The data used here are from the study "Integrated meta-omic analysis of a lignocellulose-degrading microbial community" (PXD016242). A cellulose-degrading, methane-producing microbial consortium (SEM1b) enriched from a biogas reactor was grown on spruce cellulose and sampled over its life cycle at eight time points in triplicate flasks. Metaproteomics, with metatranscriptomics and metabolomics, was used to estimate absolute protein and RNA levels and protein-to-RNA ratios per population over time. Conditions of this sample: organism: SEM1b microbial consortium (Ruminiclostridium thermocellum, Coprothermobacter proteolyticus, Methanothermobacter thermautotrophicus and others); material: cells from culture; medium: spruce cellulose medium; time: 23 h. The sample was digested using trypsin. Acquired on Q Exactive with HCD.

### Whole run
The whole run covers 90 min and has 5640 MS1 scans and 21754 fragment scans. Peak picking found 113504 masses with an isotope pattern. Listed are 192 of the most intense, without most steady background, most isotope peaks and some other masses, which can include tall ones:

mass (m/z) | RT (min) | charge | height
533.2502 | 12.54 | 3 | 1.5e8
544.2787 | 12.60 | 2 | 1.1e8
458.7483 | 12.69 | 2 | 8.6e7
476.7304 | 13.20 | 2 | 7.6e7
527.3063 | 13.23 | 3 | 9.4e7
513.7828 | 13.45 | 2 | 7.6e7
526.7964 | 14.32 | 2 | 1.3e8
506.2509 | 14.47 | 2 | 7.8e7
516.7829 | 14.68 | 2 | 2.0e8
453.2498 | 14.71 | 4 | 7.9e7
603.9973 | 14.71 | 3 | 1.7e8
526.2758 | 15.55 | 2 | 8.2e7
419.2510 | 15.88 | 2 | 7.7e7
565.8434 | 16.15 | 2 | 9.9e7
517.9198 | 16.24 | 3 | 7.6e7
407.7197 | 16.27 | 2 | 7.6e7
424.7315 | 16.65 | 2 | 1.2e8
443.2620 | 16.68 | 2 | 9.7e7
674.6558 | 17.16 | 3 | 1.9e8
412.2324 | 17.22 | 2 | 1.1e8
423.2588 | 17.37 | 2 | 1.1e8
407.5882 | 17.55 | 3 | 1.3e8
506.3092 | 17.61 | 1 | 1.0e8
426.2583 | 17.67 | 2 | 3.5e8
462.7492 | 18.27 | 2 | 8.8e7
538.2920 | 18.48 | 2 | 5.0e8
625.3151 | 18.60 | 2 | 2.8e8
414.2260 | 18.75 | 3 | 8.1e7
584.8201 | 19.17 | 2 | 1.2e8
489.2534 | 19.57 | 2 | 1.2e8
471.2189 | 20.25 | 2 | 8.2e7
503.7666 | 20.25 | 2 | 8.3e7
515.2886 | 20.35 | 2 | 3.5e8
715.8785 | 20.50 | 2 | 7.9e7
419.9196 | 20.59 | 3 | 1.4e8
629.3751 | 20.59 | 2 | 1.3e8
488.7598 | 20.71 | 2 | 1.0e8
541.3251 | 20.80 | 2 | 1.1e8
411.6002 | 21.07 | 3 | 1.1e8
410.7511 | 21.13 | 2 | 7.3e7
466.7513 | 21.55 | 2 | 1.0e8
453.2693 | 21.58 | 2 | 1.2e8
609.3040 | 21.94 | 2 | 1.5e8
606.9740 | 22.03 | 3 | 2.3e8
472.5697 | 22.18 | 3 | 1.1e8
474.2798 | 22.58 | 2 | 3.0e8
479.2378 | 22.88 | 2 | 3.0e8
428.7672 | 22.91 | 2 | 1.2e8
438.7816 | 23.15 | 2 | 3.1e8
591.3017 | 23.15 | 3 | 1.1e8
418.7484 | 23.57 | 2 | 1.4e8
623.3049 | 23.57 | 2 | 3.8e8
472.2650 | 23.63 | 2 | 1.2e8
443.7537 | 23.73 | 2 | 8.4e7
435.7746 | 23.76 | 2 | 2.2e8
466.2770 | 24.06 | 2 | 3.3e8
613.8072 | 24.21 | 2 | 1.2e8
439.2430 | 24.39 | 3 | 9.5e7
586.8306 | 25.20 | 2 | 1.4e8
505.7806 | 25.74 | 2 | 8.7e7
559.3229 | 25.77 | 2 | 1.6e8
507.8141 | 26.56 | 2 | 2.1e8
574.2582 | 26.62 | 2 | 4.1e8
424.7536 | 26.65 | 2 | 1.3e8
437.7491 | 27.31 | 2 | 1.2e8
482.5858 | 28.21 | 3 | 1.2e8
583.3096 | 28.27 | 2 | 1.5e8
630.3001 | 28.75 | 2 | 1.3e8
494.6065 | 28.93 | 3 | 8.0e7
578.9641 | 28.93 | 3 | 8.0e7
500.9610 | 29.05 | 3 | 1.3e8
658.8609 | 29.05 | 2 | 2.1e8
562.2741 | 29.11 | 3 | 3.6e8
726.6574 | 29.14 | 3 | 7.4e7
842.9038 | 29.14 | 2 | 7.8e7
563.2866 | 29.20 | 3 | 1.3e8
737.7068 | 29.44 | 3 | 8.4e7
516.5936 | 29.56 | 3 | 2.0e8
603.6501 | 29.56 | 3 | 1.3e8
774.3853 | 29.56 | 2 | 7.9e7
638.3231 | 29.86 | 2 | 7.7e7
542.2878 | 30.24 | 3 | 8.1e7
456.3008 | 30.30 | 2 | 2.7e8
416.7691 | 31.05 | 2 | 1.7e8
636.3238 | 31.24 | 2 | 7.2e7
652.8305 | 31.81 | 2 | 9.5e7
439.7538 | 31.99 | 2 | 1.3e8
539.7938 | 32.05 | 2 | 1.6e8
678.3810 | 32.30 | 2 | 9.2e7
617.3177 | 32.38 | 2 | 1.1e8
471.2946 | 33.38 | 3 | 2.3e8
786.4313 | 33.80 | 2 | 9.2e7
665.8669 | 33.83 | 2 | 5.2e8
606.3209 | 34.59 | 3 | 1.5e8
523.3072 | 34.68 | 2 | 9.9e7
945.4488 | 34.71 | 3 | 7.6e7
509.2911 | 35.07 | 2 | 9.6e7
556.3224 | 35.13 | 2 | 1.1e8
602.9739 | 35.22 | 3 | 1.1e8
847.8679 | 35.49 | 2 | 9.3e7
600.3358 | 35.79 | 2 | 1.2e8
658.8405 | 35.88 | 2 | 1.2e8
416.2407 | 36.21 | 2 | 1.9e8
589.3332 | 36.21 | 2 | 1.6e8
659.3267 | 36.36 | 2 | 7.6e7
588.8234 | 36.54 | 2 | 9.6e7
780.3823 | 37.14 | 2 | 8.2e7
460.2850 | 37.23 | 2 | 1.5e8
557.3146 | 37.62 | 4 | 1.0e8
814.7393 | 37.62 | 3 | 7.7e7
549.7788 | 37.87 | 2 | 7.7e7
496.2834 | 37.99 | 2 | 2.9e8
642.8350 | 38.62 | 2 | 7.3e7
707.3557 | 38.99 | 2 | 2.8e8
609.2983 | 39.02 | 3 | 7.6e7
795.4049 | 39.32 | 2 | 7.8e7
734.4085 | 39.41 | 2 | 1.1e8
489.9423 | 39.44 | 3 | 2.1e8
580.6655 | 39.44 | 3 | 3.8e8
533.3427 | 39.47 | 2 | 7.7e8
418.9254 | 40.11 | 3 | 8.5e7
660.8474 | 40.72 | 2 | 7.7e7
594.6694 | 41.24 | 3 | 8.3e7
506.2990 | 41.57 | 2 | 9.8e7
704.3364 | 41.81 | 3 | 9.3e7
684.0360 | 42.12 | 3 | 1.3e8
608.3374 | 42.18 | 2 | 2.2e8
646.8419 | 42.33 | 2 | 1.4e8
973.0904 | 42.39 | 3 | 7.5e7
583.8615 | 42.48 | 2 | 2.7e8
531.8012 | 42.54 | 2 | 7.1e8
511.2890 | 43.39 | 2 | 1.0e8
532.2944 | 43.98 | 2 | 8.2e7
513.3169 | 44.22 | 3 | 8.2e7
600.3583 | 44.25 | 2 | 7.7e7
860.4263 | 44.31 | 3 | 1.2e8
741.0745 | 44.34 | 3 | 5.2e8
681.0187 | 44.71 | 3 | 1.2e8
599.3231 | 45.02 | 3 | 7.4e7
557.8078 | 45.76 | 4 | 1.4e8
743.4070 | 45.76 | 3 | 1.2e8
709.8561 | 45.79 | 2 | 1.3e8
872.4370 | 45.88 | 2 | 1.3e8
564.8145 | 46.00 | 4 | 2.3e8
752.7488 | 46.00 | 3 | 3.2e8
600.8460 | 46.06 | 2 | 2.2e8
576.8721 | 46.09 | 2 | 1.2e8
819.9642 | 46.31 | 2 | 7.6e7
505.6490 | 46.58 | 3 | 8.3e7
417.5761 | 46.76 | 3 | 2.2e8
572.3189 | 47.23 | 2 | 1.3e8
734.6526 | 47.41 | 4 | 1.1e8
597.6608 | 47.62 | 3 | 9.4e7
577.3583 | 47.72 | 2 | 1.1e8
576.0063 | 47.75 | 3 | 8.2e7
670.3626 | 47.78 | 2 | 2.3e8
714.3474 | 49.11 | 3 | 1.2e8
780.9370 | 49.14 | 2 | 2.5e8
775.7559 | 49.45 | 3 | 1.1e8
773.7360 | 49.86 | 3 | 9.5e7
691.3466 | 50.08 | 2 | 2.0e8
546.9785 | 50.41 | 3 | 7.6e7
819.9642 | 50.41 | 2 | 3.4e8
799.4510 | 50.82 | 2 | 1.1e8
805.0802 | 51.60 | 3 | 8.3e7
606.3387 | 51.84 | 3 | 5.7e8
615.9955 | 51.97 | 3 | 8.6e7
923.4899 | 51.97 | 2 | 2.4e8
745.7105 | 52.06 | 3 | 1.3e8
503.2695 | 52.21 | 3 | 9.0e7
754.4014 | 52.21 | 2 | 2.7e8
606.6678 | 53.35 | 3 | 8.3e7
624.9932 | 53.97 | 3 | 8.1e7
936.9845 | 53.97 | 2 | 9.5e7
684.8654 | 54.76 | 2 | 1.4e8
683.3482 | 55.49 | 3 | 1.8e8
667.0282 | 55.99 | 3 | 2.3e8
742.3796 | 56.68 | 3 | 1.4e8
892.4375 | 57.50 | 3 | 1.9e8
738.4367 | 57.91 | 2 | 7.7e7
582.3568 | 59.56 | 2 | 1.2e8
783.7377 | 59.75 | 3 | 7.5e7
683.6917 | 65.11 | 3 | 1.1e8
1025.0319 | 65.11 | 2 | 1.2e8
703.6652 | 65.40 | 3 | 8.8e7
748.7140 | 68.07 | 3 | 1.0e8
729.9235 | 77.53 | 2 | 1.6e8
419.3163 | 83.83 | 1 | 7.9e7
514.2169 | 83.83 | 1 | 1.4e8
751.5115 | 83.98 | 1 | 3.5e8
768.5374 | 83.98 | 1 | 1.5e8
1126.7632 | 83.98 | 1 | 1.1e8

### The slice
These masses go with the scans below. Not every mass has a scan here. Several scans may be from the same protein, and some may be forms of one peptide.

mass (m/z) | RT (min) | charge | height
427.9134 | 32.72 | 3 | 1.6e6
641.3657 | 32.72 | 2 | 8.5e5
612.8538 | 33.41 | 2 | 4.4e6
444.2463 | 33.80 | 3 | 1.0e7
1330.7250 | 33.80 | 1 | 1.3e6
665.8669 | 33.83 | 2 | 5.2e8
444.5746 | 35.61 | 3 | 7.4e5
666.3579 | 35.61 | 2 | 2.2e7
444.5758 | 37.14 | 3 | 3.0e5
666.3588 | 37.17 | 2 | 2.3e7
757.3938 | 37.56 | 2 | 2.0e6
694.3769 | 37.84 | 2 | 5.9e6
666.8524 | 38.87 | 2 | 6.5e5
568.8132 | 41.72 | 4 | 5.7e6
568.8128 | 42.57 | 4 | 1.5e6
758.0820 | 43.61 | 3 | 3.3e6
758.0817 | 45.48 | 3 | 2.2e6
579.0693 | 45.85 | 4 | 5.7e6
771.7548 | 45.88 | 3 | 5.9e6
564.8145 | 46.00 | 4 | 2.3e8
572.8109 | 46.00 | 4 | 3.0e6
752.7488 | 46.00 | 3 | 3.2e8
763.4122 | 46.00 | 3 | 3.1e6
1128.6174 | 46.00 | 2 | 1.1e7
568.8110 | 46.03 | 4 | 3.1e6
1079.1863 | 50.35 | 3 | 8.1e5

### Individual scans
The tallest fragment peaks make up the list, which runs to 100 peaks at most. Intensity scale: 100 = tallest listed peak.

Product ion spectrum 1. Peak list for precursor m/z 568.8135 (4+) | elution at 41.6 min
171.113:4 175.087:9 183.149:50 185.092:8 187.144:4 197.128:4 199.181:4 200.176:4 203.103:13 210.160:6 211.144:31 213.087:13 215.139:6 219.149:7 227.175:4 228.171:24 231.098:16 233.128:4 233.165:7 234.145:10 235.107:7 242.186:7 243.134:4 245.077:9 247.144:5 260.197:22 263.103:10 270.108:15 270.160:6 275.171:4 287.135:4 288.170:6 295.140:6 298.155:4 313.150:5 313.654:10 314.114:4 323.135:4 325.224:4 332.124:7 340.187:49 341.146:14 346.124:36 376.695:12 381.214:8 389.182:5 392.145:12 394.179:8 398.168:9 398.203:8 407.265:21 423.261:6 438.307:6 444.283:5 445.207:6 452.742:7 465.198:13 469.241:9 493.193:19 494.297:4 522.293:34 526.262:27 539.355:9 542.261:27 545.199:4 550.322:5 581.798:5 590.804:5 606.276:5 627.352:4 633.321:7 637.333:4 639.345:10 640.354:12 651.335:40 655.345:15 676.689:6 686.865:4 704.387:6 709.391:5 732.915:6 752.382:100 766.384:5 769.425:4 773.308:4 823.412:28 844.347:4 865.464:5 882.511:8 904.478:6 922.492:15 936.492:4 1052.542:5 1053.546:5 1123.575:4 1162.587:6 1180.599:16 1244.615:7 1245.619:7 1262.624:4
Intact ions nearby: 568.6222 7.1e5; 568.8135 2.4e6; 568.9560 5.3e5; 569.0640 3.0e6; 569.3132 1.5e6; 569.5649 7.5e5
Suggested sequence: KVPLEW(ox)IKPDGAGLTEDFIK - 0.75 or none of these - 0.25
Fragment matches: 200.176 is a2, 210.160 is b2-H2O, 211.144 is b2-NH3, 228.171 is b2, 242.186 is y2-H2O, 260.197 is y2, 270.108 is internal-PDG, 275.171 is b5-H2O++, 325.224 is b3, 340.187 is internal-PLE, 341.146 is internal-PDGA, 346.124 is internal-TED, 376.695 is y6++, 392.145 is internal-EDF, 398.168 is internal-PDGAG, 398.203 is internal-KPDG, 407.265 is y3, 438.307 is b4, 445.207 is internal-LEW(ox), 452.742 is y8-H2O++, 493.193 is internal-TEDF, 522.293 is y4, 542.261 is internal-PLEW(ox), 550.322 is b5-NH3, 633.321 is y5-H2O, 640.354 is b11++, 651.335 is y5, 655.345 is internal-PLEW(ox)I, 686.865 is y13-H2O++, 704.387 is b13++, 752.382 is y6, 769.425 is b6, 865.464 is y7, 882.511 is b7, 904.478 is y8-H2O, 922.492 is y8, 1244.615 is y12-H2O, 1245.619 is y12-H2O isotope, 1262.624 is y12

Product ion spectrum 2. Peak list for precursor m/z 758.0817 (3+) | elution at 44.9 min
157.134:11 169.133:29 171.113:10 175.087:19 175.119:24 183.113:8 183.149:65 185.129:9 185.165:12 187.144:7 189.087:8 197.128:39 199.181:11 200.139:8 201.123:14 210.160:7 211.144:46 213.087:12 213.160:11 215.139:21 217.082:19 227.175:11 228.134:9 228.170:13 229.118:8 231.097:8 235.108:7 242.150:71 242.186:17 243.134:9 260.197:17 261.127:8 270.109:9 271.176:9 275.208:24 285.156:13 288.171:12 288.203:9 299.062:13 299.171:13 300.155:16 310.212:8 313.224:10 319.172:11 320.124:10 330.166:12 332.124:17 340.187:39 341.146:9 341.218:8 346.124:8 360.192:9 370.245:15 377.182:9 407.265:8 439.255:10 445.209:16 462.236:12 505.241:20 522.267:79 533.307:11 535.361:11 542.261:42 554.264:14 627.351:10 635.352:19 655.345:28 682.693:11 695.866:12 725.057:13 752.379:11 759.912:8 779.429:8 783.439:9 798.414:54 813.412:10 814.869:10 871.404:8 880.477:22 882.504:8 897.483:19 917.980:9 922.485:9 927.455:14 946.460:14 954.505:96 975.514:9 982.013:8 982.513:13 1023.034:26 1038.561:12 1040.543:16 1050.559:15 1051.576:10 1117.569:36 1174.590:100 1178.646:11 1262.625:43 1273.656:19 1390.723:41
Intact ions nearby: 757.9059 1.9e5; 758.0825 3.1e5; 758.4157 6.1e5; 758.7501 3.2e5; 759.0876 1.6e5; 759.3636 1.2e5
Suggested sequence: KVPLEW(ox)IKPDGAGLTEDFIK - 0.25 or KVP(ox)LEWIKPDGAGLTEDFIK - 0.15 or none of these - 0.60
Localization is not certain.
Fragment matches, assuming the first: 210.160 is b2-H2O, 211.144 is b2-NH3, 228.170 is b2, 242.186 is y2-H2O, 260.197 is y2, 407.265 is y3, 695.866 is y13++, 752.379 is y6, 882.504 is b7, 922.485 is y8, 975.514 is y9-H2O, 1023.034 is y18++, 1050.559 is y10, 1262.625 is y12, 1390.723 is y13

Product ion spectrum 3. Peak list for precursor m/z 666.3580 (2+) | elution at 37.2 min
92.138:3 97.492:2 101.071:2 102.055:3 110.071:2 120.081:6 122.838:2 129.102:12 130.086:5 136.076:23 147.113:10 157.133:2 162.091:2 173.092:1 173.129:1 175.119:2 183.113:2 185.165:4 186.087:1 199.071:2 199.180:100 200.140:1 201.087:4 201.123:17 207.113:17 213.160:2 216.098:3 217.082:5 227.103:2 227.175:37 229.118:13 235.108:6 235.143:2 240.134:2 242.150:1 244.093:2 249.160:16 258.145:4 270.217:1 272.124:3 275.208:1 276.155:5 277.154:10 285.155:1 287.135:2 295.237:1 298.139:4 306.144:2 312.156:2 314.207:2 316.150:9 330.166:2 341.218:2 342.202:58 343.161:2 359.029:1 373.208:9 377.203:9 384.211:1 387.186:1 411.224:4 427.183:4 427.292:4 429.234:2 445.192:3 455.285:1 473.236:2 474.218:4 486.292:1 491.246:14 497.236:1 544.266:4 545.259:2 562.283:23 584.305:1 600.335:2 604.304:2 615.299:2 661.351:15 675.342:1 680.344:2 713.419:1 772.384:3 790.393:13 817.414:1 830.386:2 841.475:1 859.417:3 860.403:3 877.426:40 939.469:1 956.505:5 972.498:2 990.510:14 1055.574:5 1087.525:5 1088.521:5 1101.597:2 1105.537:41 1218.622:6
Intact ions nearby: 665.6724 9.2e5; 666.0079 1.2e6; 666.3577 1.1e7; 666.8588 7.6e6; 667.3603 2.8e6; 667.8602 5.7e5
Suggested sequence: LLN(deam)LSEVANTEK - 0.99
Fragment matches: 102.055 is immonium E, 129.102 is y1-H2O, 130.086 is y1-NH3, 147.113 is y1, 173.129 is internal-LS-CO, 183.113 is internal-LS-H2O, 186.087 is internal-AN, 199.071 is internal-SE-H2O, 199.180 is a2, 201.123 is internal-LS, 216.098 is internal-NT, 217.082 is internal-SE, 227.175 is b2, 229.118 is internal-LN(deam), 258.145 is y2-H2O, 276.155 is y2, 285.155 is internal-VAN, 287.135 is internal-ANT, 298.139 is internal-N(deam)LS-H2O, 312.156 is internal-LSE-H2O, 314.207 is a3, 316.150 is internal-N(deam)LS, 330.166 is internal-LSE, 342.202 is b3, 377.203 is y3, 387.186 is y7-NH3++, 427.292 is a4, 429.234 is internal-LN(deam)LS, 445.192 is internal-N(deam)LSE, 455.285 is b4, 473.236 is y4-H2O, 474.218 is y4-NH3, 491.246 is y4, 545.259 is y5-NH3, 562.283 is y5, 661.351 is y6, 772.384 is y7-H2O, 790.393 is y7, 859.417 is y8-H2O, 860.403 is y8-NH3, 877.426 is y8, 972.498 is y9-H2O, 990.510 is y9, 1087.525 is y10-H2O, 1088.521 is y10-H2O isotope, 1105.537 is y10, 1218.622 is y11

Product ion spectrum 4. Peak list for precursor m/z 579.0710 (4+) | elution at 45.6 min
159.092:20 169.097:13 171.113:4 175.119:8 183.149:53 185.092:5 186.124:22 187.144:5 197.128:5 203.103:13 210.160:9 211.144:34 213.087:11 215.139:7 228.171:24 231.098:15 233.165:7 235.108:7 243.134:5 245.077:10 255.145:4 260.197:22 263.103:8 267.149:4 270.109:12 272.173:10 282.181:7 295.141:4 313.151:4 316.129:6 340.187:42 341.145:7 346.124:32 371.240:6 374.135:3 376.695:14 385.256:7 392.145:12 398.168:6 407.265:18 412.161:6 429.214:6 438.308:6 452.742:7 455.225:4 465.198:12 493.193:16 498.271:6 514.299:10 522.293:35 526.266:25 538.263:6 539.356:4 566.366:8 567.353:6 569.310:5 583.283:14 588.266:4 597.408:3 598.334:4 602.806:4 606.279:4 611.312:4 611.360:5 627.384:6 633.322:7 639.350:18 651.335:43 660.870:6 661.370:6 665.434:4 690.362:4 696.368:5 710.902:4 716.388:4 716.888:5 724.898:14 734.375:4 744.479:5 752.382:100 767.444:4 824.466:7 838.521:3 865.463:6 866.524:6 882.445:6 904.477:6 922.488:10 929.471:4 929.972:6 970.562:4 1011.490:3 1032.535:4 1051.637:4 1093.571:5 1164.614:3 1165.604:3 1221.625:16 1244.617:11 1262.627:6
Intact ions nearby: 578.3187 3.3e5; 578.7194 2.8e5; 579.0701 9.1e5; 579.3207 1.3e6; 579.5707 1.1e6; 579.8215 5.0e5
Suggested sequence: KVPLEWIK(cam)PDGAGLTEDFIK - 0.75 or none of these - 0.25
Fragment matches: 159.092 is immonium W, 171.113 is internal-GL, 185.092 is internal-PD-CO, 187.144 is internal-LT-CO, 197.128 is internal-VP, 203.103 is internal-TE-CO, 210.160 is b2-H2O, 211.144 is b2-NH3, 213.087 is internal-PD, 215.139 is internal-LT, 228.171 is b2, 231.098 is internal-TE, 235.108 is internal-DF-CO, 243.134 is internal-LE, 245.077 is internal-ED, 260.197 is y2, 263.103 is internal-DF, 270.109 is internal-PDG, 316.129 is internal-EW, 340.187 is internal-PLE, 341.145 is internal-PDGA, 346.124 is internal-TED, 374.135 is internal-EDF-H2O, 376.695 is y6++, 392.145 is internal-EDF, 398.168 is internal-PDGAG, 407.265 is y3, 429.214 is internal-LEW, 438.308 is b4, 452.742 is y8-H2O++, 455.225 is internal-K(cam)PDG, 493.193 is internal-TEDF, 522.293 is y4, 526.266 is internal-PLEW, 539.356 is a5, 567.353 is b5, 633.322 is y5-H2O, 639.350 is internal-PLEWI, 651.335 is y5, 660.870 is b11++, 661.370 is b11++ isotope, 716.388 is b13-NH3++, 716.888 is b13-NH3++ isotope, 724.898 is b13++, 734.375 is y6-H2O, 752.382 is y6, 824.466 is internal-PLEWIK(cam), 865.463 is y7, 904.477 is y8-H2O, 922.488 is y8, 929.471 is y16-H2O++, 929.972 is y16-NH3++, 1032.535 is y10-H2O, 1051.637 is b8, 1244.617 is y12-H2O, 1262.627 is y12

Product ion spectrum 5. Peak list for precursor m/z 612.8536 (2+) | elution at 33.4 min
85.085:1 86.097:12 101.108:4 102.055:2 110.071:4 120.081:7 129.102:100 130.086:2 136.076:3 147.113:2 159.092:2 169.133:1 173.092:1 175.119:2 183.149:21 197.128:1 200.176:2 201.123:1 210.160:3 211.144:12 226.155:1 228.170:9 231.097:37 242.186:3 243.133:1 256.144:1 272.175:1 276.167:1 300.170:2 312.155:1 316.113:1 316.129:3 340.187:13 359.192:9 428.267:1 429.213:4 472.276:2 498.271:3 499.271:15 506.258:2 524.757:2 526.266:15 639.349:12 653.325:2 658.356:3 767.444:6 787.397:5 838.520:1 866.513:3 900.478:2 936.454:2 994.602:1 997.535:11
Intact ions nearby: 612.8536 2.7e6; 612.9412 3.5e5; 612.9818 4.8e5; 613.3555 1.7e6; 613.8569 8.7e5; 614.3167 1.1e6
Suggested sequence: KVPLEWIKPD - 0.99
Fragment matches: 86.097 is immonium L/I, 101.108 is a1, 102.055 is immonium E, 159.092 is immonium W, 200.176 is a2, 210.160 is b2-H2O, 211.144 is b2-NH3, 228.170 is b2, 231.097 is y2, 340.187 is internal-PLE, 359.192 is y3, 428.267 is internal-WIK, 429.213 is internal-LEW, 472.276 is y4, 499.271 is y8++, 526.266 is internal-PLEW, 639.349 is internal-PLEWI, 658.356 is y5, 767.444 is internal-PLEWIK, 787.397 is y6, 838.520 is a7, 866.513 is b7, 900.478 is y7, 994.602 is b8, 997.535 is y8

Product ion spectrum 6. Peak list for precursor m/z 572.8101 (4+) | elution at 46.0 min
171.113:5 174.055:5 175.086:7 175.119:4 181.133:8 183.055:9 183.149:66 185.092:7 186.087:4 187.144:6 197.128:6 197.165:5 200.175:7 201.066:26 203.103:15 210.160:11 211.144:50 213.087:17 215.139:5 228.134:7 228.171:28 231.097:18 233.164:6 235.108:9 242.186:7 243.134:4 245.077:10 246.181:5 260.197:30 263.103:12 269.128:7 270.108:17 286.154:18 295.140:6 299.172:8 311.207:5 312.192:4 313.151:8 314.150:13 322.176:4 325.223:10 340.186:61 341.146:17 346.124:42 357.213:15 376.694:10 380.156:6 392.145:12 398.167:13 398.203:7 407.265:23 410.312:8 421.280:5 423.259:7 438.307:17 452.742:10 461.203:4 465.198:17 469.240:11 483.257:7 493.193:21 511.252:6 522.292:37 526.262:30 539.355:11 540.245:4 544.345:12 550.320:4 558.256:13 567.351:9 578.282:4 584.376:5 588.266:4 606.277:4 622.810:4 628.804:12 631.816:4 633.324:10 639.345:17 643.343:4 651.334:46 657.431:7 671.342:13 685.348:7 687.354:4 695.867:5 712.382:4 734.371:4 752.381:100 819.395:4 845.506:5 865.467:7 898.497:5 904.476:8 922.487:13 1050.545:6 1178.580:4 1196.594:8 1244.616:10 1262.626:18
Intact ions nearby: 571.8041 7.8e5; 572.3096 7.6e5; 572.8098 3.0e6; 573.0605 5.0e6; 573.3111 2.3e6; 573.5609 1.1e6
Suggested sequence: KVPLEW(diox)IKPDGAGLTEDFIK - 0.85 or none of these - 0.15
Fragment matches: 171.113 is internal-GL, 185.092 is internal-PD-CO, 186.087 is internal-GAG, 187.144 is internal-LT-CO, 197.128 is internal-VP, 200.175 is a2, 203.103 is internal-TE-CO, 210.160 is b2-H2O, 211.144 is b2-NH3, 213.087 is internal-PD, 215.139 is internal-LT, 228.171 is b2, 231.097 is internal-TE, 235.108 is internal-DF-CO, 242.186 is y2-H2O, 243.134 is internal-LE, 245.077 is internal-ED, 260.197 is y2, 263.103 is internal-DF, 270.108 is internal-PDG, 299.172 is internal-GAGL, 322.176 is internal-PLE-H2O, 325.223 is b3, 340.186 is internal-PLE, 341.146 is internal-PDGA, 346.124 is internal-TED, 376.694 is y6++, 392.145 is internal-EDF, 398.167 is internal-PDGAG, 398.203 is internal-KPDG, 407.265 is y3, 410.312 is a4, 421.280 is b4-NH3, 438.307 is b4, 452.742 is y8-H2O++, 461.203 is internal-LEW(diox), 493.193 is internal-TEDF, 511.252 is internal-PDGAGL, 522.292 is y4, 539.355 is a5, 550.320 is b5-NH3, 558.256 is internal-PLEW(diox), 567.351 is b5, 622.810 is y12-H2O++, 631.816 is y12++, 633.324 is y5-H2O, 639.345 is b11-H2O++, 651.334 is y5, 671.342 is internal-PLEW(diox)I, 687.354 is y13-NH3++, 695.867 is y13++, 712.382 is b13++, 734.371 is y6-H2O, 752.381 is y6, 865.467 is y7, 898.497 is b7, 904.476 is y8-H2O, 922.487 is y8, 1050.545 is y10, 1244.616 is y12-H2O, 1262.626 is y12

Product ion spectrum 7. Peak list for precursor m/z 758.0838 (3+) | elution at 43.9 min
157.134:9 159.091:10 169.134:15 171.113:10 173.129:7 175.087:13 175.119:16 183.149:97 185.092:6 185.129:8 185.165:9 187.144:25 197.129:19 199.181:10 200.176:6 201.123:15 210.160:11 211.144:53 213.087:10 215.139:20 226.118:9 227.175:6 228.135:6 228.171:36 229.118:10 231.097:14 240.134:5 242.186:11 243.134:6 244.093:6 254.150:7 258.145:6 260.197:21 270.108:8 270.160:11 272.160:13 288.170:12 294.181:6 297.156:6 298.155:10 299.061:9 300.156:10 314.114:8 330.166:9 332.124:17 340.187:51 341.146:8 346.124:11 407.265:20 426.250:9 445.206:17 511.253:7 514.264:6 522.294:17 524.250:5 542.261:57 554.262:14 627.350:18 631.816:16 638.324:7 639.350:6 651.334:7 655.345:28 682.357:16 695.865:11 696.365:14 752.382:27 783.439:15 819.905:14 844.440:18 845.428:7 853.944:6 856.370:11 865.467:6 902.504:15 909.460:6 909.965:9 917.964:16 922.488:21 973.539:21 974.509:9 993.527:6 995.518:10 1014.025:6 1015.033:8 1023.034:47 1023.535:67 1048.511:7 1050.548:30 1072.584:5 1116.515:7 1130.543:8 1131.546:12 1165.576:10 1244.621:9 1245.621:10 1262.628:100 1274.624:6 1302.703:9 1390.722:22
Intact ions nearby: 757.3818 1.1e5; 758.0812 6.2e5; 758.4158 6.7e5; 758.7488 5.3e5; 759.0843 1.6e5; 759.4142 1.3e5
Compared with scan 6, this peptide measures about 15.98 Da lighter. Recurring here: that scan's y5, y6, y7, y8, y10, y12, y12++ and y13++.
Suggested sequence: KVPLEW(ox)IKPDGAGLTEDFIK - 0.70 or none of these - 0.30
Fragment matches: 159.091 is immonium W, 200.176 is a2, 210.160 is b2-H2O, 211.144 is b2-NH3, 228.171 is b2, 242.186 is y2-H2O, 244.093 is internal-DGA, 254.150 is internal-GLT-H2O, 260.197 is y2, 270.108 is internal-PDG, 272.160 is internal-GLT, 340.187 is internal-PLE, 341.146 is internal-PDGA, 346.124 is internal-TED, 407.265 is y3, 445.206 is internal-LEW(ox), 511.253 is internal-PDGAGL, 522.294 is y4, 542.261 is internal-PLEW(ox), 631.816 is y12++, 651.334 is y5, 655.345 is internal-PLEW(ox)I, 682.357 is y18+++, 695.865 is y13++, 696.365 is y13++ isotope, 752.382 is y6, 783.439 is internal-PLEW(ox)IK, 844.440 is y15-H2O++, 865.467 is y7, 909.460 is y16-NH3++, 909.965 is y16-NH3++ isotope, 917.964 is y16++, 922.488 is y8, 974.509 is y17++, 993.527 is y9, 1014.025 is y18-H2O++, 1023.034 is y18++, 1023.535 is y18++ isotope, 1050.548 is y10, 1165.576 is y11, 1244.621 is y12-H2O, 1245.621 is y12-H2O isotope, 1262.628 is y12, 1390.722 is y13

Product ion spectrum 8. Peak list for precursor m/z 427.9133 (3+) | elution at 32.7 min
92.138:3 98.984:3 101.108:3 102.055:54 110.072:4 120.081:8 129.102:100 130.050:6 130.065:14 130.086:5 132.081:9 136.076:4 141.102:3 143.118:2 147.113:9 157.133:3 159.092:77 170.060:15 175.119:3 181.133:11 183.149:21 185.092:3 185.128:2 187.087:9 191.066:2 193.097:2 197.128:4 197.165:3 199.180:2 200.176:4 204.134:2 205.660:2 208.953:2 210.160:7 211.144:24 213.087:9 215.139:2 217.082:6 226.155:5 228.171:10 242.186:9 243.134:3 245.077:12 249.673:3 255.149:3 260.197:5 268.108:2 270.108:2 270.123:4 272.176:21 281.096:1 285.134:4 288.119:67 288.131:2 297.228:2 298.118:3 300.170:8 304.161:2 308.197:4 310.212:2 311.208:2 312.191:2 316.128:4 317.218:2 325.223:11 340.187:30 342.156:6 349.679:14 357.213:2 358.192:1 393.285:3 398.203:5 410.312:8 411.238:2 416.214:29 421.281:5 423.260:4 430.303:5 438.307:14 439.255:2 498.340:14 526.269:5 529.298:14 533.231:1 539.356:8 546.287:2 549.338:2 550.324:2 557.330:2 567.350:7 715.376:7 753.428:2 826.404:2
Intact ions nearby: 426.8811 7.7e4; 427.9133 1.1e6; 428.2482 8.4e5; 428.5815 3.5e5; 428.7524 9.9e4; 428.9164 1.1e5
Compared with scan 5, the neutral mass is about 57.03 Da heavier. Shared peaks include scan 5's b2. Moved by the same mass: scan 5's y2 to 288.119 (y3 here), y3 to 416.214 (y4 here), y4 to 529.298 (y5 here), y5 to 715.376 (y6 here).
Suggested sequence: KVPLEWIKPDG - 0.99
Fragment matches: 101.108 is a1, 102.055 is immonium E, 159.092 is immonium W, 191.066 is y2, 200.176 is a2, 210.160 is b2-H2O, 211.144 is b2-NH3, 228.171 is b2, 270.108 is y3-H2O, 288.119 is y3, 297.228 is a3, 308.197 is b3-NH3, 310.212 is internal-VPL, 325.223 is b3, 340.187 is internal-PLE, 349.679 is y6-NH3++, 358.192 is y6++, 398.203 is y4-H2O, 410.312 is a4, 416.214 is y4, 421.281 is b4-NH3, 438.307 is b4, 439.255 is internal-VPLE, 526.269 is internal-PLEW, 529.298 is y5, 539.356 is a5, 549.338 is b5-H2O, 550.324 is b5-NH3, 567.350 is b5, 715.376 is y6, 753.428 is b6, 826.404 is y7-H2O

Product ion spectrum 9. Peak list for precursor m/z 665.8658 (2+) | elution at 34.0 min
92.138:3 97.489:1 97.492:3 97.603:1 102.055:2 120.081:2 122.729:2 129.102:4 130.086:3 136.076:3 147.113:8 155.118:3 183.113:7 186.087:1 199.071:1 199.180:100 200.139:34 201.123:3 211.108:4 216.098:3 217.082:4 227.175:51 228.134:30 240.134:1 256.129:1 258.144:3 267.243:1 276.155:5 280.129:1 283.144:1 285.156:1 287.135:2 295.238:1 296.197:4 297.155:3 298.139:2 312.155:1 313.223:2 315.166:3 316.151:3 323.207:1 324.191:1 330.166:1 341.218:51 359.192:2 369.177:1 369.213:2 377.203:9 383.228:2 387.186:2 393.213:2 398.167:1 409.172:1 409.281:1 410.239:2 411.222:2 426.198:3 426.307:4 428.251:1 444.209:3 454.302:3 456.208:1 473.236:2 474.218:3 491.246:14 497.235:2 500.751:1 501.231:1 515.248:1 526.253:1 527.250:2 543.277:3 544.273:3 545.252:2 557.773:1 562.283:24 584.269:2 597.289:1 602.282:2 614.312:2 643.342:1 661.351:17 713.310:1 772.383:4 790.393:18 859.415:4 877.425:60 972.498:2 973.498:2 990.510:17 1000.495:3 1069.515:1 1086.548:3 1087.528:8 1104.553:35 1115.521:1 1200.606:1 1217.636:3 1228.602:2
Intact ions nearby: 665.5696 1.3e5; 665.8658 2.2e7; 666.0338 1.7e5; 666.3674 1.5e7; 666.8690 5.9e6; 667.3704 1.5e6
Against scan 3, this peptide measures about 0.98 Da lighter. Recurring here: that scan's y2, y3, y4, y5, y6, y7, y8 and y9. Shifted by that mass: that scan's b3 to 341.218, b4 to 454.302, y10 to 1104.553, y11 to 1217.636.
Suggested sequence: LLNLSEVANTEK - 0.99
Fragment matches: 102.055 is immonium E, 129.102 is y1-H2O, 130.086 is y1-NH3, 147.113 is y1, 183.113 is internal-LS-H2O, 186.087 is internal-AN, 199.071 is internal-SE-H2O, 199.180 is a2, 200.139 is internal-LN-CO, 201.123 is internal-LS, 216.098 is internal-NT, 217.082 is internal-SE, 227.175 is b2, 228.134 is internal-LN, 258.144 is y2-H2O, 276.155 is y2, 285.156 is internal-VAN, 287.135 is internal-ANT, 297.155 is internal-NLS-H2O, 298.139 is internal-SEV-H2O, 312.155 is internal-LSE-H2O, 313.223 is a3, 315.166 is internal-NLS, 316.151 is internal-SEV, 323.207 is b3-H2O, 324.191 is b3-NH3, 330.166 is internal-LSE, 341.218 is b3, 359.192 is y3-H2O, 377.203 is y3, 387.186 is y7-NH3++, 426.307 is a4, 428.251 is internal-LNLS, 444.209 is internal-NLSE, 454.302 is b4, 473.236 is y4-H2O, 474.218 is y4-NH3, 491.246 is y4, 544.273 is y5-H2O, 545.252 is y5-NH3, 562.283 is y5, 643.342 is y6-H2O, 661.351 is y6, 772.383 is y7-H2O, 790.393 is y7, 859.415 is y8-H2O, 877.425 is y8, 972.498 is y9-H2O, 973.498 is y9-H2O isotope, 990.510 is y9, 1086.548 is y10-H2O, 1087.528 is y10-NH3, 1104.553 is y10, 1200.606 is y11-NH3, 1217.636 is y11

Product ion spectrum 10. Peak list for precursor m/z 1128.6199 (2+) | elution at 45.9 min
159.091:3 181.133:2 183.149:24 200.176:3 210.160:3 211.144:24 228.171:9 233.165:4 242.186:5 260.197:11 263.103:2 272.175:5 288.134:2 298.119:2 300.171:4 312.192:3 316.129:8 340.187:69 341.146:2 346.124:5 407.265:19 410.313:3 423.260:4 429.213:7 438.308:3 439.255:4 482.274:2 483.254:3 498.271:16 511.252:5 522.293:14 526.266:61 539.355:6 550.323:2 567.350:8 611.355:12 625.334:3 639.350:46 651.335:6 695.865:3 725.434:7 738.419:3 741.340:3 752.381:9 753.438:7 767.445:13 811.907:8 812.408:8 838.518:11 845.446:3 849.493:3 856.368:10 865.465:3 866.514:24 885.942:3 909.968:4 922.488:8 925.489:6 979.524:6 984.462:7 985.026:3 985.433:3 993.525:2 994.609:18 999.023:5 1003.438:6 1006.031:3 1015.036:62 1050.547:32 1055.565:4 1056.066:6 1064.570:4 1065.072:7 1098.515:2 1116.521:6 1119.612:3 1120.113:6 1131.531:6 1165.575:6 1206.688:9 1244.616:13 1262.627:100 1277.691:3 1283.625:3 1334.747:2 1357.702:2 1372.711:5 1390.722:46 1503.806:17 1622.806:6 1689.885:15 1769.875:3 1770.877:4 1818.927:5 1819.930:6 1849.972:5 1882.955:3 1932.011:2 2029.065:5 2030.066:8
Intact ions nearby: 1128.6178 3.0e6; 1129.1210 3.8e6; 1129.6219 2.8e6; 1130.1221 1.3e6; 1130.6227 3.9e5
Against scan 6, this peptide measures about 31.99 Da lighter. Shared peaks include scan 6's y4, y5, y6, y7, y8, y10, y12 and y13++. Moved by the same mass: scan 6's b7 to 866.514.
Suggested sequence: KVPLEWIKPDGAGLTEDFIK - 0.99
Fragment matches: 159.091 is immonium W, 200.176 is a2, 210.160 is b2-H2O, 211.144 is b2-NH3, 228.171 is b2, 242.186 is y2-H2O, 260.197 is y2, 263.103 is internal-DF, 272.175 is internal-WI-CO, 288.134 is internal-EW-CO, 298.119 is internal-EW-H2O, 300.171 is internal-WI, 316.129 is internal-EW, 340.187 is internal-PLE, 341.146 is internal-PDGA, 346.124 is internal-TED, 407.265 is y3, 410.313 is a4, 429.213 is internal-LEW, 438.308 is b4, 439.255 is internal-VPLE, 511.252 is internal-PDGAGL, 522.293 is y4, 526.266 is internal-PLEW, 539.355 is a5, 550.323 is b5-NH3, 567.350 is b5, 639.350 is internal-PLEWI, 651.335 is y5, 695.865 is y13++, 752.381 is y6, 767.445 is internal-PLEWIK, 838.518 is a7, 845.446 is y15++, 849.493 is b7-NH3, 865.465 is y7, 866.514 is b7, 909.968 is y16++, 922.488 is y8, 925.489 is b17++, 993.525 is y9, 994.609 is b8, 999.023 is b18++, 1006.031 is y18-H2O++, 1015.036 is y18++, 1050.547 is y10, 1055.565 is b19++, 1056.066 is y19-NH3++, 1064.570 is y19++, 1065.072 is y19++ isotope, 1119.612 is precursor-H2O++, 1120.113 is precursor-NH3++, 1165.575 is y11, 1206.688 is b10, 1244.616 is y12-H2O, 1262.627 is y12, 1334.747 is b12, 1372.711 is y13-H2O, 1390.722 is y13, 1503.806 is y14, 1689.885 is y15, 1818.927 is y16, 1819.930 is y16 isotope, 1849.972 is b17, 1932.011 is y17, 2029.065 is y18, 2030.066 is y18 isotope

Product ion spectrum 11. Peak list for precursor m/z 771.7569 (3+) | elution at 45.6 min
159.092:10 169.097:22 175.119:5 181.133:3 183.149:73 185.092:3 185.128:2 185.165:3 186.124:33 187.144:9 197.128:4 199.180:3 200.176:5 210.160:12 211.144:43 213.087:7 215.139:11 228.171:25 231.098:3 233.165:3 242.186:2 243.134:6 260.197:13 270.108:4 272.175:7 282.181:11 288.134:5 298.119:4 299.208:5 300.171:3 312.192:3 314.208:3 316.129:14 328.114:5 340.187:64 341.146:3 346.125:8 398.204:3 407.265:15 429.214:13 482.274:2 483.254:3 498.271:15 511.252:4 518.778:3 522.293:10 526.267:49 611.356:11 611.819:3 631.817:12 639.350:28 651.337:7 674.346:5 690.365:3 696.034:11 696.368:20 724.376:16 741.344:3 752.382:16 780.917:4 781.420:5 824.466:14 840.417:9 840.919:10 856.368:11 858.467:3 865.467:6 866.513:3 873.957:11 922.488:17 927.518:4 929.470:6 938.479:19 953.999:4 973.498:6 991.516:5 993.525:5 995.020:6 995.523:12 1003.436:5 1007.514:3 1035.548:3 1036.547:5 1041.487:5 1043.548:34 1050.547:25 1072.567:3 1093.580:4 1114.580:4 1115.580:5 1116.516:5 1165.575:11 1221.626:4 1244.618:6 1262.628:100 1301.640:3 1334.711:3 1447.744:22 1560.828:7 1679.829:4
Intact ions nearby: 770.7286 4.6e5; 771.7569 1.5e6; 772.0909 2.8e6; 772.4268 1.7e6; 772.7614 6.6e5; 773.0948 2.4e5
Relative to scan 10, the neutral mass is about 57.02 Da heavier. Recurring here: scan 10's y5, y6, y7, y8, y9, y10, y11 and y12. Shifted by that mass, divided by the ion's charge: that scan's b17++ to 953.999, y13 to 1447.744, y13++ to 724.376, y14 to 1560.828, y15++ to 873.957.
Suggested sequence: KVPLEWIK(cam)PDGAGLTEDFIK - 0.90
Fragment matches: 159.092 is immonium W, 185.092 is internal-PD-CO, 187.144 is internal-LT-CO, 197.128 is internal-VP, 200.176 is a2, 210.160 is b2-H2O, 211.144 is b2-NH3, 213.087 is internal-PD, 215.139 is internal-LT, 228.171 is b2, 231.098 is internal-TE, 242.186 is y2-H2O, 243.134 is internal-LE, 260.197 is y2, 270.108 is internal-PDG, 272.175 is internal-WI-CO, 288.134 is internal-EW-CO, 298.119 is internal-EW-H2O, 299.208 is internal-IK(cam), 300.171 is internal-WI, 316.129 is internal-EW, 328.114 is internal-TED-H2O, 340.187 is internal-PLE, 341.146 is internal-PDGA, 346.125 is internal-TED, 398.204 is internal-K(cam)PD, 407.265 is y3, 429.214 is internal-LEW, 511.252 is internal-PDGAGL, 522.293 is y4, 526.267 is internal-PLEW, 631.817 is y12++, 639.350 is internal-PLEWI, 651.337 is y5, 696.034 is y18+++, 696.368 is y18+++ isotope, 724.376 is y13++, 752.382 is y6, 780.917 is y14++, 781.420 is y14++ isotope, 824.466 is internal-PLEWIK(cam), 865.467 is y7, 866.513 is b7, 873.957 is y15++, 922.488 is y8, 929.470 is y16-H2O++, 938.479 is y16++, 953.999 is b17++, 993.525 is y9, 995.020 is y17++, 995.523 is y17++ isotope, 1043.548 is y18++, 1050.547 is y10, 1165.575 is y11, 1244.618 is y12-H2O, 1262.628 is y12, 1447.744 is y13, 1560.828 is y14

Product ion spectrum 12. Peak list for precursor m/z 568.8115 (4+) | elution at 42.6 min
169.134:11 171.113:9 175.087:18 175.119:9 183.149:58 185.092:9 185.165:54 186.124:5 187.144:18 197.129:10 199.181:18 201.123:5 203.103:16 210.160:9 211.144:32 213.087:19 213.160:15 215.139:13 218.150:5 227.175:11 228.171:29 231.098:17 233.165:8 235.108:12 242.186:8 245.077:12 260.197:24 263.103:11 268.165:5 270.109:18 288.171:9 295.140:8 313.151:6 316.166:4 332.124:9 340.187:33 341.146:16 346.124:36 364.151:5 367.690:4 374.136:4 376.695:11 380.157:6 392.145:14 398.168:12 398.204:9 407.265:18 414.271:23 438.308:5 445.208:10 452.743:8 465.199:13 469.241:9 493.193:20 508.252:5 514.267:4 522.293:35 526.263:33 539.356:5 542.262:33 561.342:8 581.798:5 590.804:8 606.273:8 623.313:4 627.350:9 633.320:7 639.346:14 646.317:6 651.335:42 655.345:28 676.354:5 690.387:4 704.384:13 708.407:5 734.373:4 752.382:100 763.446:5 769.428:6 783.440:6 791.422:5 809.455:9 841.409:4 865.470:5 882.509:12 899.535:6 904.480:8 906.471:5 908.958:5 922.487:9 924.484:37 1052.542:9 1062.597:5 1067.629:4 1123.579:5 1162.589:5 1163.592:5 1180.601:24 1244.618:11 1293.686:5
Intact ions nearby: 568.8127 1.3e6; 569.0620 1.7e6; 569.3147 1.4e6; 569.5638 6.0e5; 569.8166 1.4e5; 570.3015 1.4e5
Against scan 10, the neutral mass is about 15.99 Da heavier. Recurring here: that scan's b4, y2, y3, y4, y5, y6, y7 and y8. Shifted by that mass: scan 10's b7 to 882.509.
Suggested sequence: KVPLEW(ox)IKPDGAGLTEDFIK - 0.70 or none of these - 0.30
Fragment matches: 210.160 is b2-H2O, 211.144 is b2-NH3, 228.171 is b2, 242.186 is y2-H2O, 260.197 is y2, 270.109 is internal-PDG, 340.187 is internal-PLE, 341.146 is internal-PDGA, 346.124 is internal-TED, 367.690 is y6-H2O++, 374.136 is internal-EDF-H2O, 376.695 is y6++, 392.145 is internal-EDF, 398.168 is internal-PDGAG, 398.204 is internal-KPDG, 407.265 is y3, 438.308 is b4, 445.208 is internal-LEW(ox), 452.743 is y8-H2O++, 493.193 is internal-TEDF, 522.293 is y4, 542.262 is internal-PLEW(ox), 633.320 is y5-H2O, 651.335 is y5, 655.345 is internal-PLEW(ox)I, 704.384 is b13++, 734.373 is y6-H2O, 752.382 is y6, 769.428 is b6, 783.440 is internal-PLEW(ox)IK, 865.470 is y7, 882.509 is b7, 904.480 is y8-H2O, 908.958 is y16-H2O++, 922.487 is y8, 924.484 is b17-H2O++, 1244.618 is y12-H2O

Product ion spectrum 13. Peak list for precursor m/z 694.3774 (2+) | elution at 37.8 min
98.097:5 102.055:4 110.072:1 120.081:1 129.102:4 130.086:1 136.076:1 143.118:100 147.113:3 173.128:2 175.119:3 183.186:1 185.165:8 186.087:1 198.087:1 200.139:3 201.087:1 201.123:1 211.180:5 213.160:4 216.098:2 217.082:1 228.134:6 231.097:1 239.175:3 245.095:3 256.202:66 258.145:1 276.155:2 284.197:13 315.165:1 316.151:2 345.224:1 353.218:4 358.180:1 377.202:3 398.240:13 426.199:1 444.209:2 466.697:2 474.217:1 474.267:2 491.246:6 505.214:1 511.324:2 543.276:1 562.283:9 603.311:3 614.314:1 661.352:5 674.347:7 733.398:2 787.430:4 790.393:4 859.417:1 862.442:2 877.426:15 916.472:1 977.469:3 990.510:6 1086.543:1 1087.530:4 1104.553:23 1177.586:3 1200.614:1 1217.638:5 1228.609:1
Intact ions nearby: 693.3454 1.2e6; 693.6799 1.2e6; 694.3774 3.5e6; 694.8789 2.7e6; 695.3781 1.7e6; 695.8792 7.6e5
Against scan 9, this peptide measures about 57.02 Da heavier. Recurring here: that scan's y4, y5, y6, y7, y8, y9, y10 and y11. Moved by the same mass: that scan's b2 to 284.197, b3 to 398.240, b4 to 511.324.
Suggested sequence: (cam)-LLNLSEVANTEK - 0.80 or none of these - 0.20
Fragment matches: 102.055 is immonium E, 129.102 is y1-H2O, 130.086 is y1-NH3, 143.118 is a1, 147.113 is y1, 173.128 is internal-LS-CO, 186.087 is internal-AN, 198.087 is internal-NT-H2O, 200.139 is internal-LN-CO, 201.123 is internal-LS, 216.098 is internal-NT, 217.082 is internal-SE, 228.134 is internal-LN, 231.097 is internal-TE, 256.202 is a2, 258.145 is y2-H2O, 276.155 is y2, 284.197 is b2, 315.165 is internal-NLS, 316.151 is internal-SEV, 377.202 is y3, 398.240 is b3, 444.209 is internal-NLSE, 474.217 is y4-NH3, 491.246 is y4, 511.324 is b4, 562.283 is y5, 661.352 is y6, 790.393 is y7, 859.417 is y8-H2O, 877.426 is y8, 990.510 is y9, 1086.543 is y10-H2O, 1087.530 is y10-NH3, 1104.553 is y10, 1200.614 is y11-NH3, 1217.638 is y11

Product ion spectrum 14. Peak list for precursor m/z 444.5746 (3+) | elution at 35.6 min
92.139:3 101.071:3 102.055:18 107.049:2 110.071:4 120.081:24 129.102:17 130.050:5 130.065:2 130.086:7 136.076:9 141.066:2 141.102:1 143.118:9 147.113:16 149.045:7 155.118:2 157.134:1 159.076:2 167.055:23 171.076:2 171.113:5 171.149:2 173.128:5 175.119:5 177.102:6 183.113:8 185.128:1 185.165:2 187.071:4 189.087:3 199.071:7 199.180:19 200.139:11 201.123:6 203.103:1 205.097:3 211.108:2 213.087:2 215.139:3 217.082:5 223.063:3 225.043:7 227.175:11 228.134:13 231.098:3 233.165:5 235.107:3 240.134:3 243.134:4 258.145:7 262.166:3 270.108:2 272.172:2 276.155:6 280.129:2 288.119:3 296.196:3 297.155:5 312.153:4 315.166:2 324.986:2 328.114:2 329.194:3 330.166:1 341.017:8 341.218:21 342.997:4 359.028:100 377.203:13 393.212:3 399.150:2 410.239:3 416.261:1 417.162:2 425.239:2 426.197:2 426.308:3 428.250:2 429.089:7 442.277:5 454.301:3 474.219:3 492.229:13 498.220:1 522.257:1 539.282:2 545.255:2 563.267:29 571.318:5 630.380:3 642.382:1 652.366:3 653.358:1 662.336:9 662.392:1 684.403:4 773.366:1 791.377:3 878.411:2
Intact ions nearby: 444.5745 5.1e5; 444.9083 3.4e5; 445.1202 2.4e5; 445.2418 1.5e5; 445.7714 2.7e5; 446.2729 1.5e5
Same neutral mass as scan 3, in a different charge state, but 2 min earlier. A modification may sit on another residue here, which would move the fragments between the two sites. Recurring here: that scan's b2, y1, y2 and y3.
Suggested sequence: LLNLSEVAN(deam)TEK - 0.99
Fragment matches: 102.055 is immonium E, 129.102 is y1-H2O, 130.086 is y1-NH3, 147.113 is y1, 199.180 is a2, 227.175 is b2, 258.145 is y2-H2O, 270.108 is internal-AN(deam)T-H2O, 276.155 is y2, 288.119 is internal-AN(deam)T, 297.155 is internal-NLS-H2O, 312.153 is internal-LSE-H2O, 315.166 is internal-NLS, 330.166 is internal-LSE, 341.218 is b3, 377.203 is y3, 417.162 is internal-AN(deam)TE, 426.308 is a4, 428.250 is internal-LNLS, 454.301 is b4, 474.219 is y4-H2O, 492.229 is y4, 545.255 is y5-H2O, 563.267 is y5, 652.366 is b6-H2O, 662.336 is y6, 773.366 is y7-H2O, 791.377 is y7, 878.411 is y8

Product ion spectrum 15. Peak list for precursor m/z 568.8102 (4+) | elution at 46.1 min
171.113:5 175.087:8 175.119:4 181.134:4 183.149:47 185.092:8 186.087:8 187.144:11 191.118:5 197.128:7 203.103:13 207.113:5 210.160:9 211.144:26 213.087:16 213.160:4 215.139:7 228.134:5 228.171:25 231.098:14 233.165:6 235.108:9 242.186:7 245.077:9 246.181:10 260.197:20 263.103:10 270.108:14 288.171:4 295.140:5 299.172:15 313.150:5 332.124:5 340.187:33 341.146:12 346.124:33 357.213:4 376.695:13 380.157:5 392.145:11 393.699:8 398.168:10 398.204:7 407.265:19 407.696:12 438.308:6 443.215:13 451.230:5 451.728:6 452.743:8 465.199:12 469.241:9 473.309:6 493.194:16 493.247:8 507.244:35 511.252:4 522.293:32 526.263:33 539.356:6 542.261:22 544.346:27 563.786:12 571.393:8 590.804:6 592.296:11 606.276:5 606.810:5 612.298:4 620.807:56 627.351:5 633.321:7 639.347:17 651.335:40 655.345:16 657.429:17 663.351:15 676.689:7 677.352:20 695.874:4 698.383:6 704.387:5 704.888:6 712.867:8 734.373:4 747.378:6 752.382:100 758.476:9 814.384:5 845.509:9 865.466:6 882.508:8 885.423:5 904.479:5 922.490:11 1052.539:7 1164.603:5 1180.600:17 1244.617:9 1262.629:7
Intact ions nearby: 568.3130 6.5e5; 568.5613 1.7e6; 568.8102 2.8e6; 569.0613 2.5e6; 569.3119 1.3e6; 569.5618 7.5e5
Against scan 10, the neutral mass is about 15.99 Da heavier. Recurring here: that scan's y2, y3, y4, y5, y6, y7, y8 and y12. Moved by the same mass: scan 10's b7 to 882.508.
Suggested sequence: KVPLEW(ox)IKPDGAGLTEDFIK - 0.65 or none of these - 0.35
Fragment matches: 186.087 is internal-GAG, 210.160 is b2-H2O, 211.144 is b2-NH3, 228.171 is b2, 242.186 is y2-H2O, 260.197 is y2, 270.108 is internal-PDG, 299.172 is internal-GAGL, 340.187 is internal-PLE, 341.146 is internal-PDGA, 346.124 is internal-TED, 376.695 is y6++, 392.145 is internal-EDF, 398.168 is internal-PDGAG, 398.204 is internal-KPDG, 407.265 is y3, 438.308 is b4, 452.743 is y8-H2O++, 493.194 is internal-TEDF, 511.252 is internal-PDGAGL, 522.293 is y4, 542.261 is internal-PLEW(ox), 633.321 is y5-H2O, 651.335 is y5, 655.345 is internal-PLEW(ox)I, 704.387 is b13++, 704.888 is b13++ isotope, 734.373 is y6-H2O, 752.382 is y6, 865.466 is y7, 882.508 is b7, 904.479 is y8-H2O, 922.490 is y8, 1244.617 is y12-H2O, 1262.629 is y12

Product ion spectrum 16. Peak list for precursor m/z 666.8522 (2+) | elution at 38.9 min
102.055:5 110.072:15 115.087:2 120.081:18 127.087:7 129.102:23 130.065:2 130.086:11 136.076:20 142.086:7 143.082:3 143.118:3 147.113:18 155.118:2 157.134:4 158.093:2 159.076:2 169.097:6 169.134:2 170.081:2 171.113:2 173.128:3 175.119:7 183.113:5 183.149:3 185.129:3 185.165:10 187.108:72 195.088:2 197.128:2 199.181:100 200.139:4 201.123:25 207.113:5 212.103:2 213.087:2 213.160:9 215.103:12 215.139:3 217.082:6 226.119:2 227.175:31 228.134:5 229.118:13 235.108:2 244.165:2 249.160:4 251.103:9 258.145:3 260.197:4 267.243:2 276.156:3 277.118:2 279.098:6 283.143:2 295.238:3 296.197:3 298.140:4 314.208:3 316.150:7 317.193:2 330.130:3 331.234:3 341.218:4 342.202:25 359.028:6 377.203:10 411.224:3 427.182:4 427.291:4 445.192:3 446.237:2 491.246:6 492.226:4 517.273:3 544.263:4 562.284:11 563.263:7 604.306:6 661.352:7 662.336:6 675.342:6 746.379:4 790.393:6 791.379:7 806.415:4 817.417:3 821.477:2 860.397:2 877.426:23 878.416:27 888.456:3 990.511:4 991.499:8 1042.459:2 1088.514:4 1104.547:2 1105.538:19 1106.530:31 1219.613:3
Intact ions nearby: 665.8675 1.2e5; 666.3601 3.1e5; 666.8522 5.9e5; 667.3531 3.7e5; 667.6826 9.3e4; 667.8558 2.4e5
Relative to scan 14, the neutral mass is about 0.99 Da heavier. Recurring here: scan 14's y1, y2, y3, y4, y5, y6, y7 and y8. Moved by the same mass: scan 14's b3 to 342.202.
Suggested sequence: LLN(deam)LSEVAN(deam)TEK - 0.85 or LLN(deam)LSEVANTEK isolated at M+1 - 0.15
A deamidated peptide is hard to tell from a heavier isotope of the unmodified one.
Fragment matches, assuming the first: 102.055 is immonium E, 129.102 is y1-H2O, 130.086 is y1-NH3, 147.113 is y1, 199.181 is a2, 227.175 is b2, 258.145 is y2-H2O, 276.156 is y2, 298.140 is internal-N(deam)LS-H2O, 314.208 is a3, 316.150 is internal-N(deam)LS, 342.202 is b3, 377.203 is y3, 445.192 is internal-N(deam)LSE, 492.226 is y4, 563.263 is y5, 662.336 is y6, 791.379 is y7, 860.397 is y8-H2O, 878.416 is y8, 991.499 is y9, 1088.514 is y10-H2O, 1106.530 is y10, 1219.613 is y11

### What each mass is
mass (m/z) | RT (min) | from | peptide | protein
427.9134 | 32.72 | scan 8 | KVPLEWIKPDG | pfp
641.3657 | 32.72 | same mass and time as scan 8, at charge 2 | KVPLEWIKPDG | pfp
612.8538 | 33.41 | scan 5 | KVPLEWIKPD | pfp
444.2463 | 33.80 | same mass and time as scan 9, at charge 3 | LLNLSEVANTEK | pfp
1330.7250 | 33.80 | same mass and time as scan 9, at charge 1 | LLNLSEVANTEK | pfp
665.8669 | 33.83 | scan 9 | LLNLSEVANTEK | pfp
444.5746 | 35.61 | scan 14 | LLNLSEVAN(deam)TEK | pfp
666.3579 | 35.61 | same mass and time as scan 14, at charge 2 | LLNLSEVAN(deam)TEK | pfp
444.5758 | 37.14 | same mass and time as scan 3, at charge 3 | LLN(deam)LSEVANTEK | pfp
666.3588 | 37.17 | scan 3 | LLN(deam)LSEVANTEK | pfp
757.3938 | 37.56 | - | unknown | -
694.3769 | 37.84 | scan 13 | (cam)-LLNLSEVANTEK (uncertain) | pfp, if the peptide is right
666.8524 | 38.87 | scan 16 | LLN(deam)LSEVAN(deam)TEK | pfp
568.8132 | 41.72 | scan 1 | KVPLEW(ox)IKPDGAGLTEDFIK (uncertain) | pfp, if the peptide is right
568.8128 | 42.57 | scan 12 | KVPLEW(ox)IKPDGAGLTEDFIK (uncertain) | pfp, if the peptide is right
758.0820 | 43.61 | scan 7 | KVPLEW(ox)IKPDGAGLTEDFIK (uncertain) | pfp, if the peptide is right
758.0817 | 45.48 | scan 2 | KVPLEW(ox)IKPDGAGLTEDFIK (only a guess) | pfp, if the peptide is right
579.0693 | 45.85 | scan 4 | KVPLEWIK(cam)PDGAGLTEDFIK (uncertain) | pfp, if the peptide is right
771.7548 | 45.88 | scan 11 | KVPLEWIK(cam)PDGAGLTEDFIK | pfp
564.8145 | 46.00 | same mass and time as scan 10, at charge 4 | KVPLEWIKPDGAGLTEDFIK | pfp
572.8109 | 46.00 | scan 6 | KVPLEW(diox)IKPDGAGLTEDFIK | pfp
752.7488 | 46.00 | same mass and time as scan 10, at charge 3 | KVPLEWIKPDGAGLTEDFIK | pfp
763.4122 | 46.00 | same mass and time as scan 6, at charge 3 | KVPLEW(diox)IKPDGAGLTEDFIK | pfp
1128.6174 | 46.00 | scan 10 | KVPLEWIKPDGAGLTEDFIK | pfp
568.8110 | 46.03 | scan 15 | KVPLEW(ox)IKPDGAGLTEDFIK (uncertain) | pfp, if the peptide is right
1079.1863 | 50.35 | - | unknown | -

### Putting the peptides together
- Scans 3, 5, 6, 8, 9, 10, 11, 14 and 16: 4 peptides of Pyrophosphate--fructose 6-phosphate 1-phosphotransferase (pfp, A3DCA6, Acetivibrio thermocellus). These scans cover residues 353-384 of its 415 residues. Scans 1, 2, 4, 7, 12, 13 and 15 may belong here too.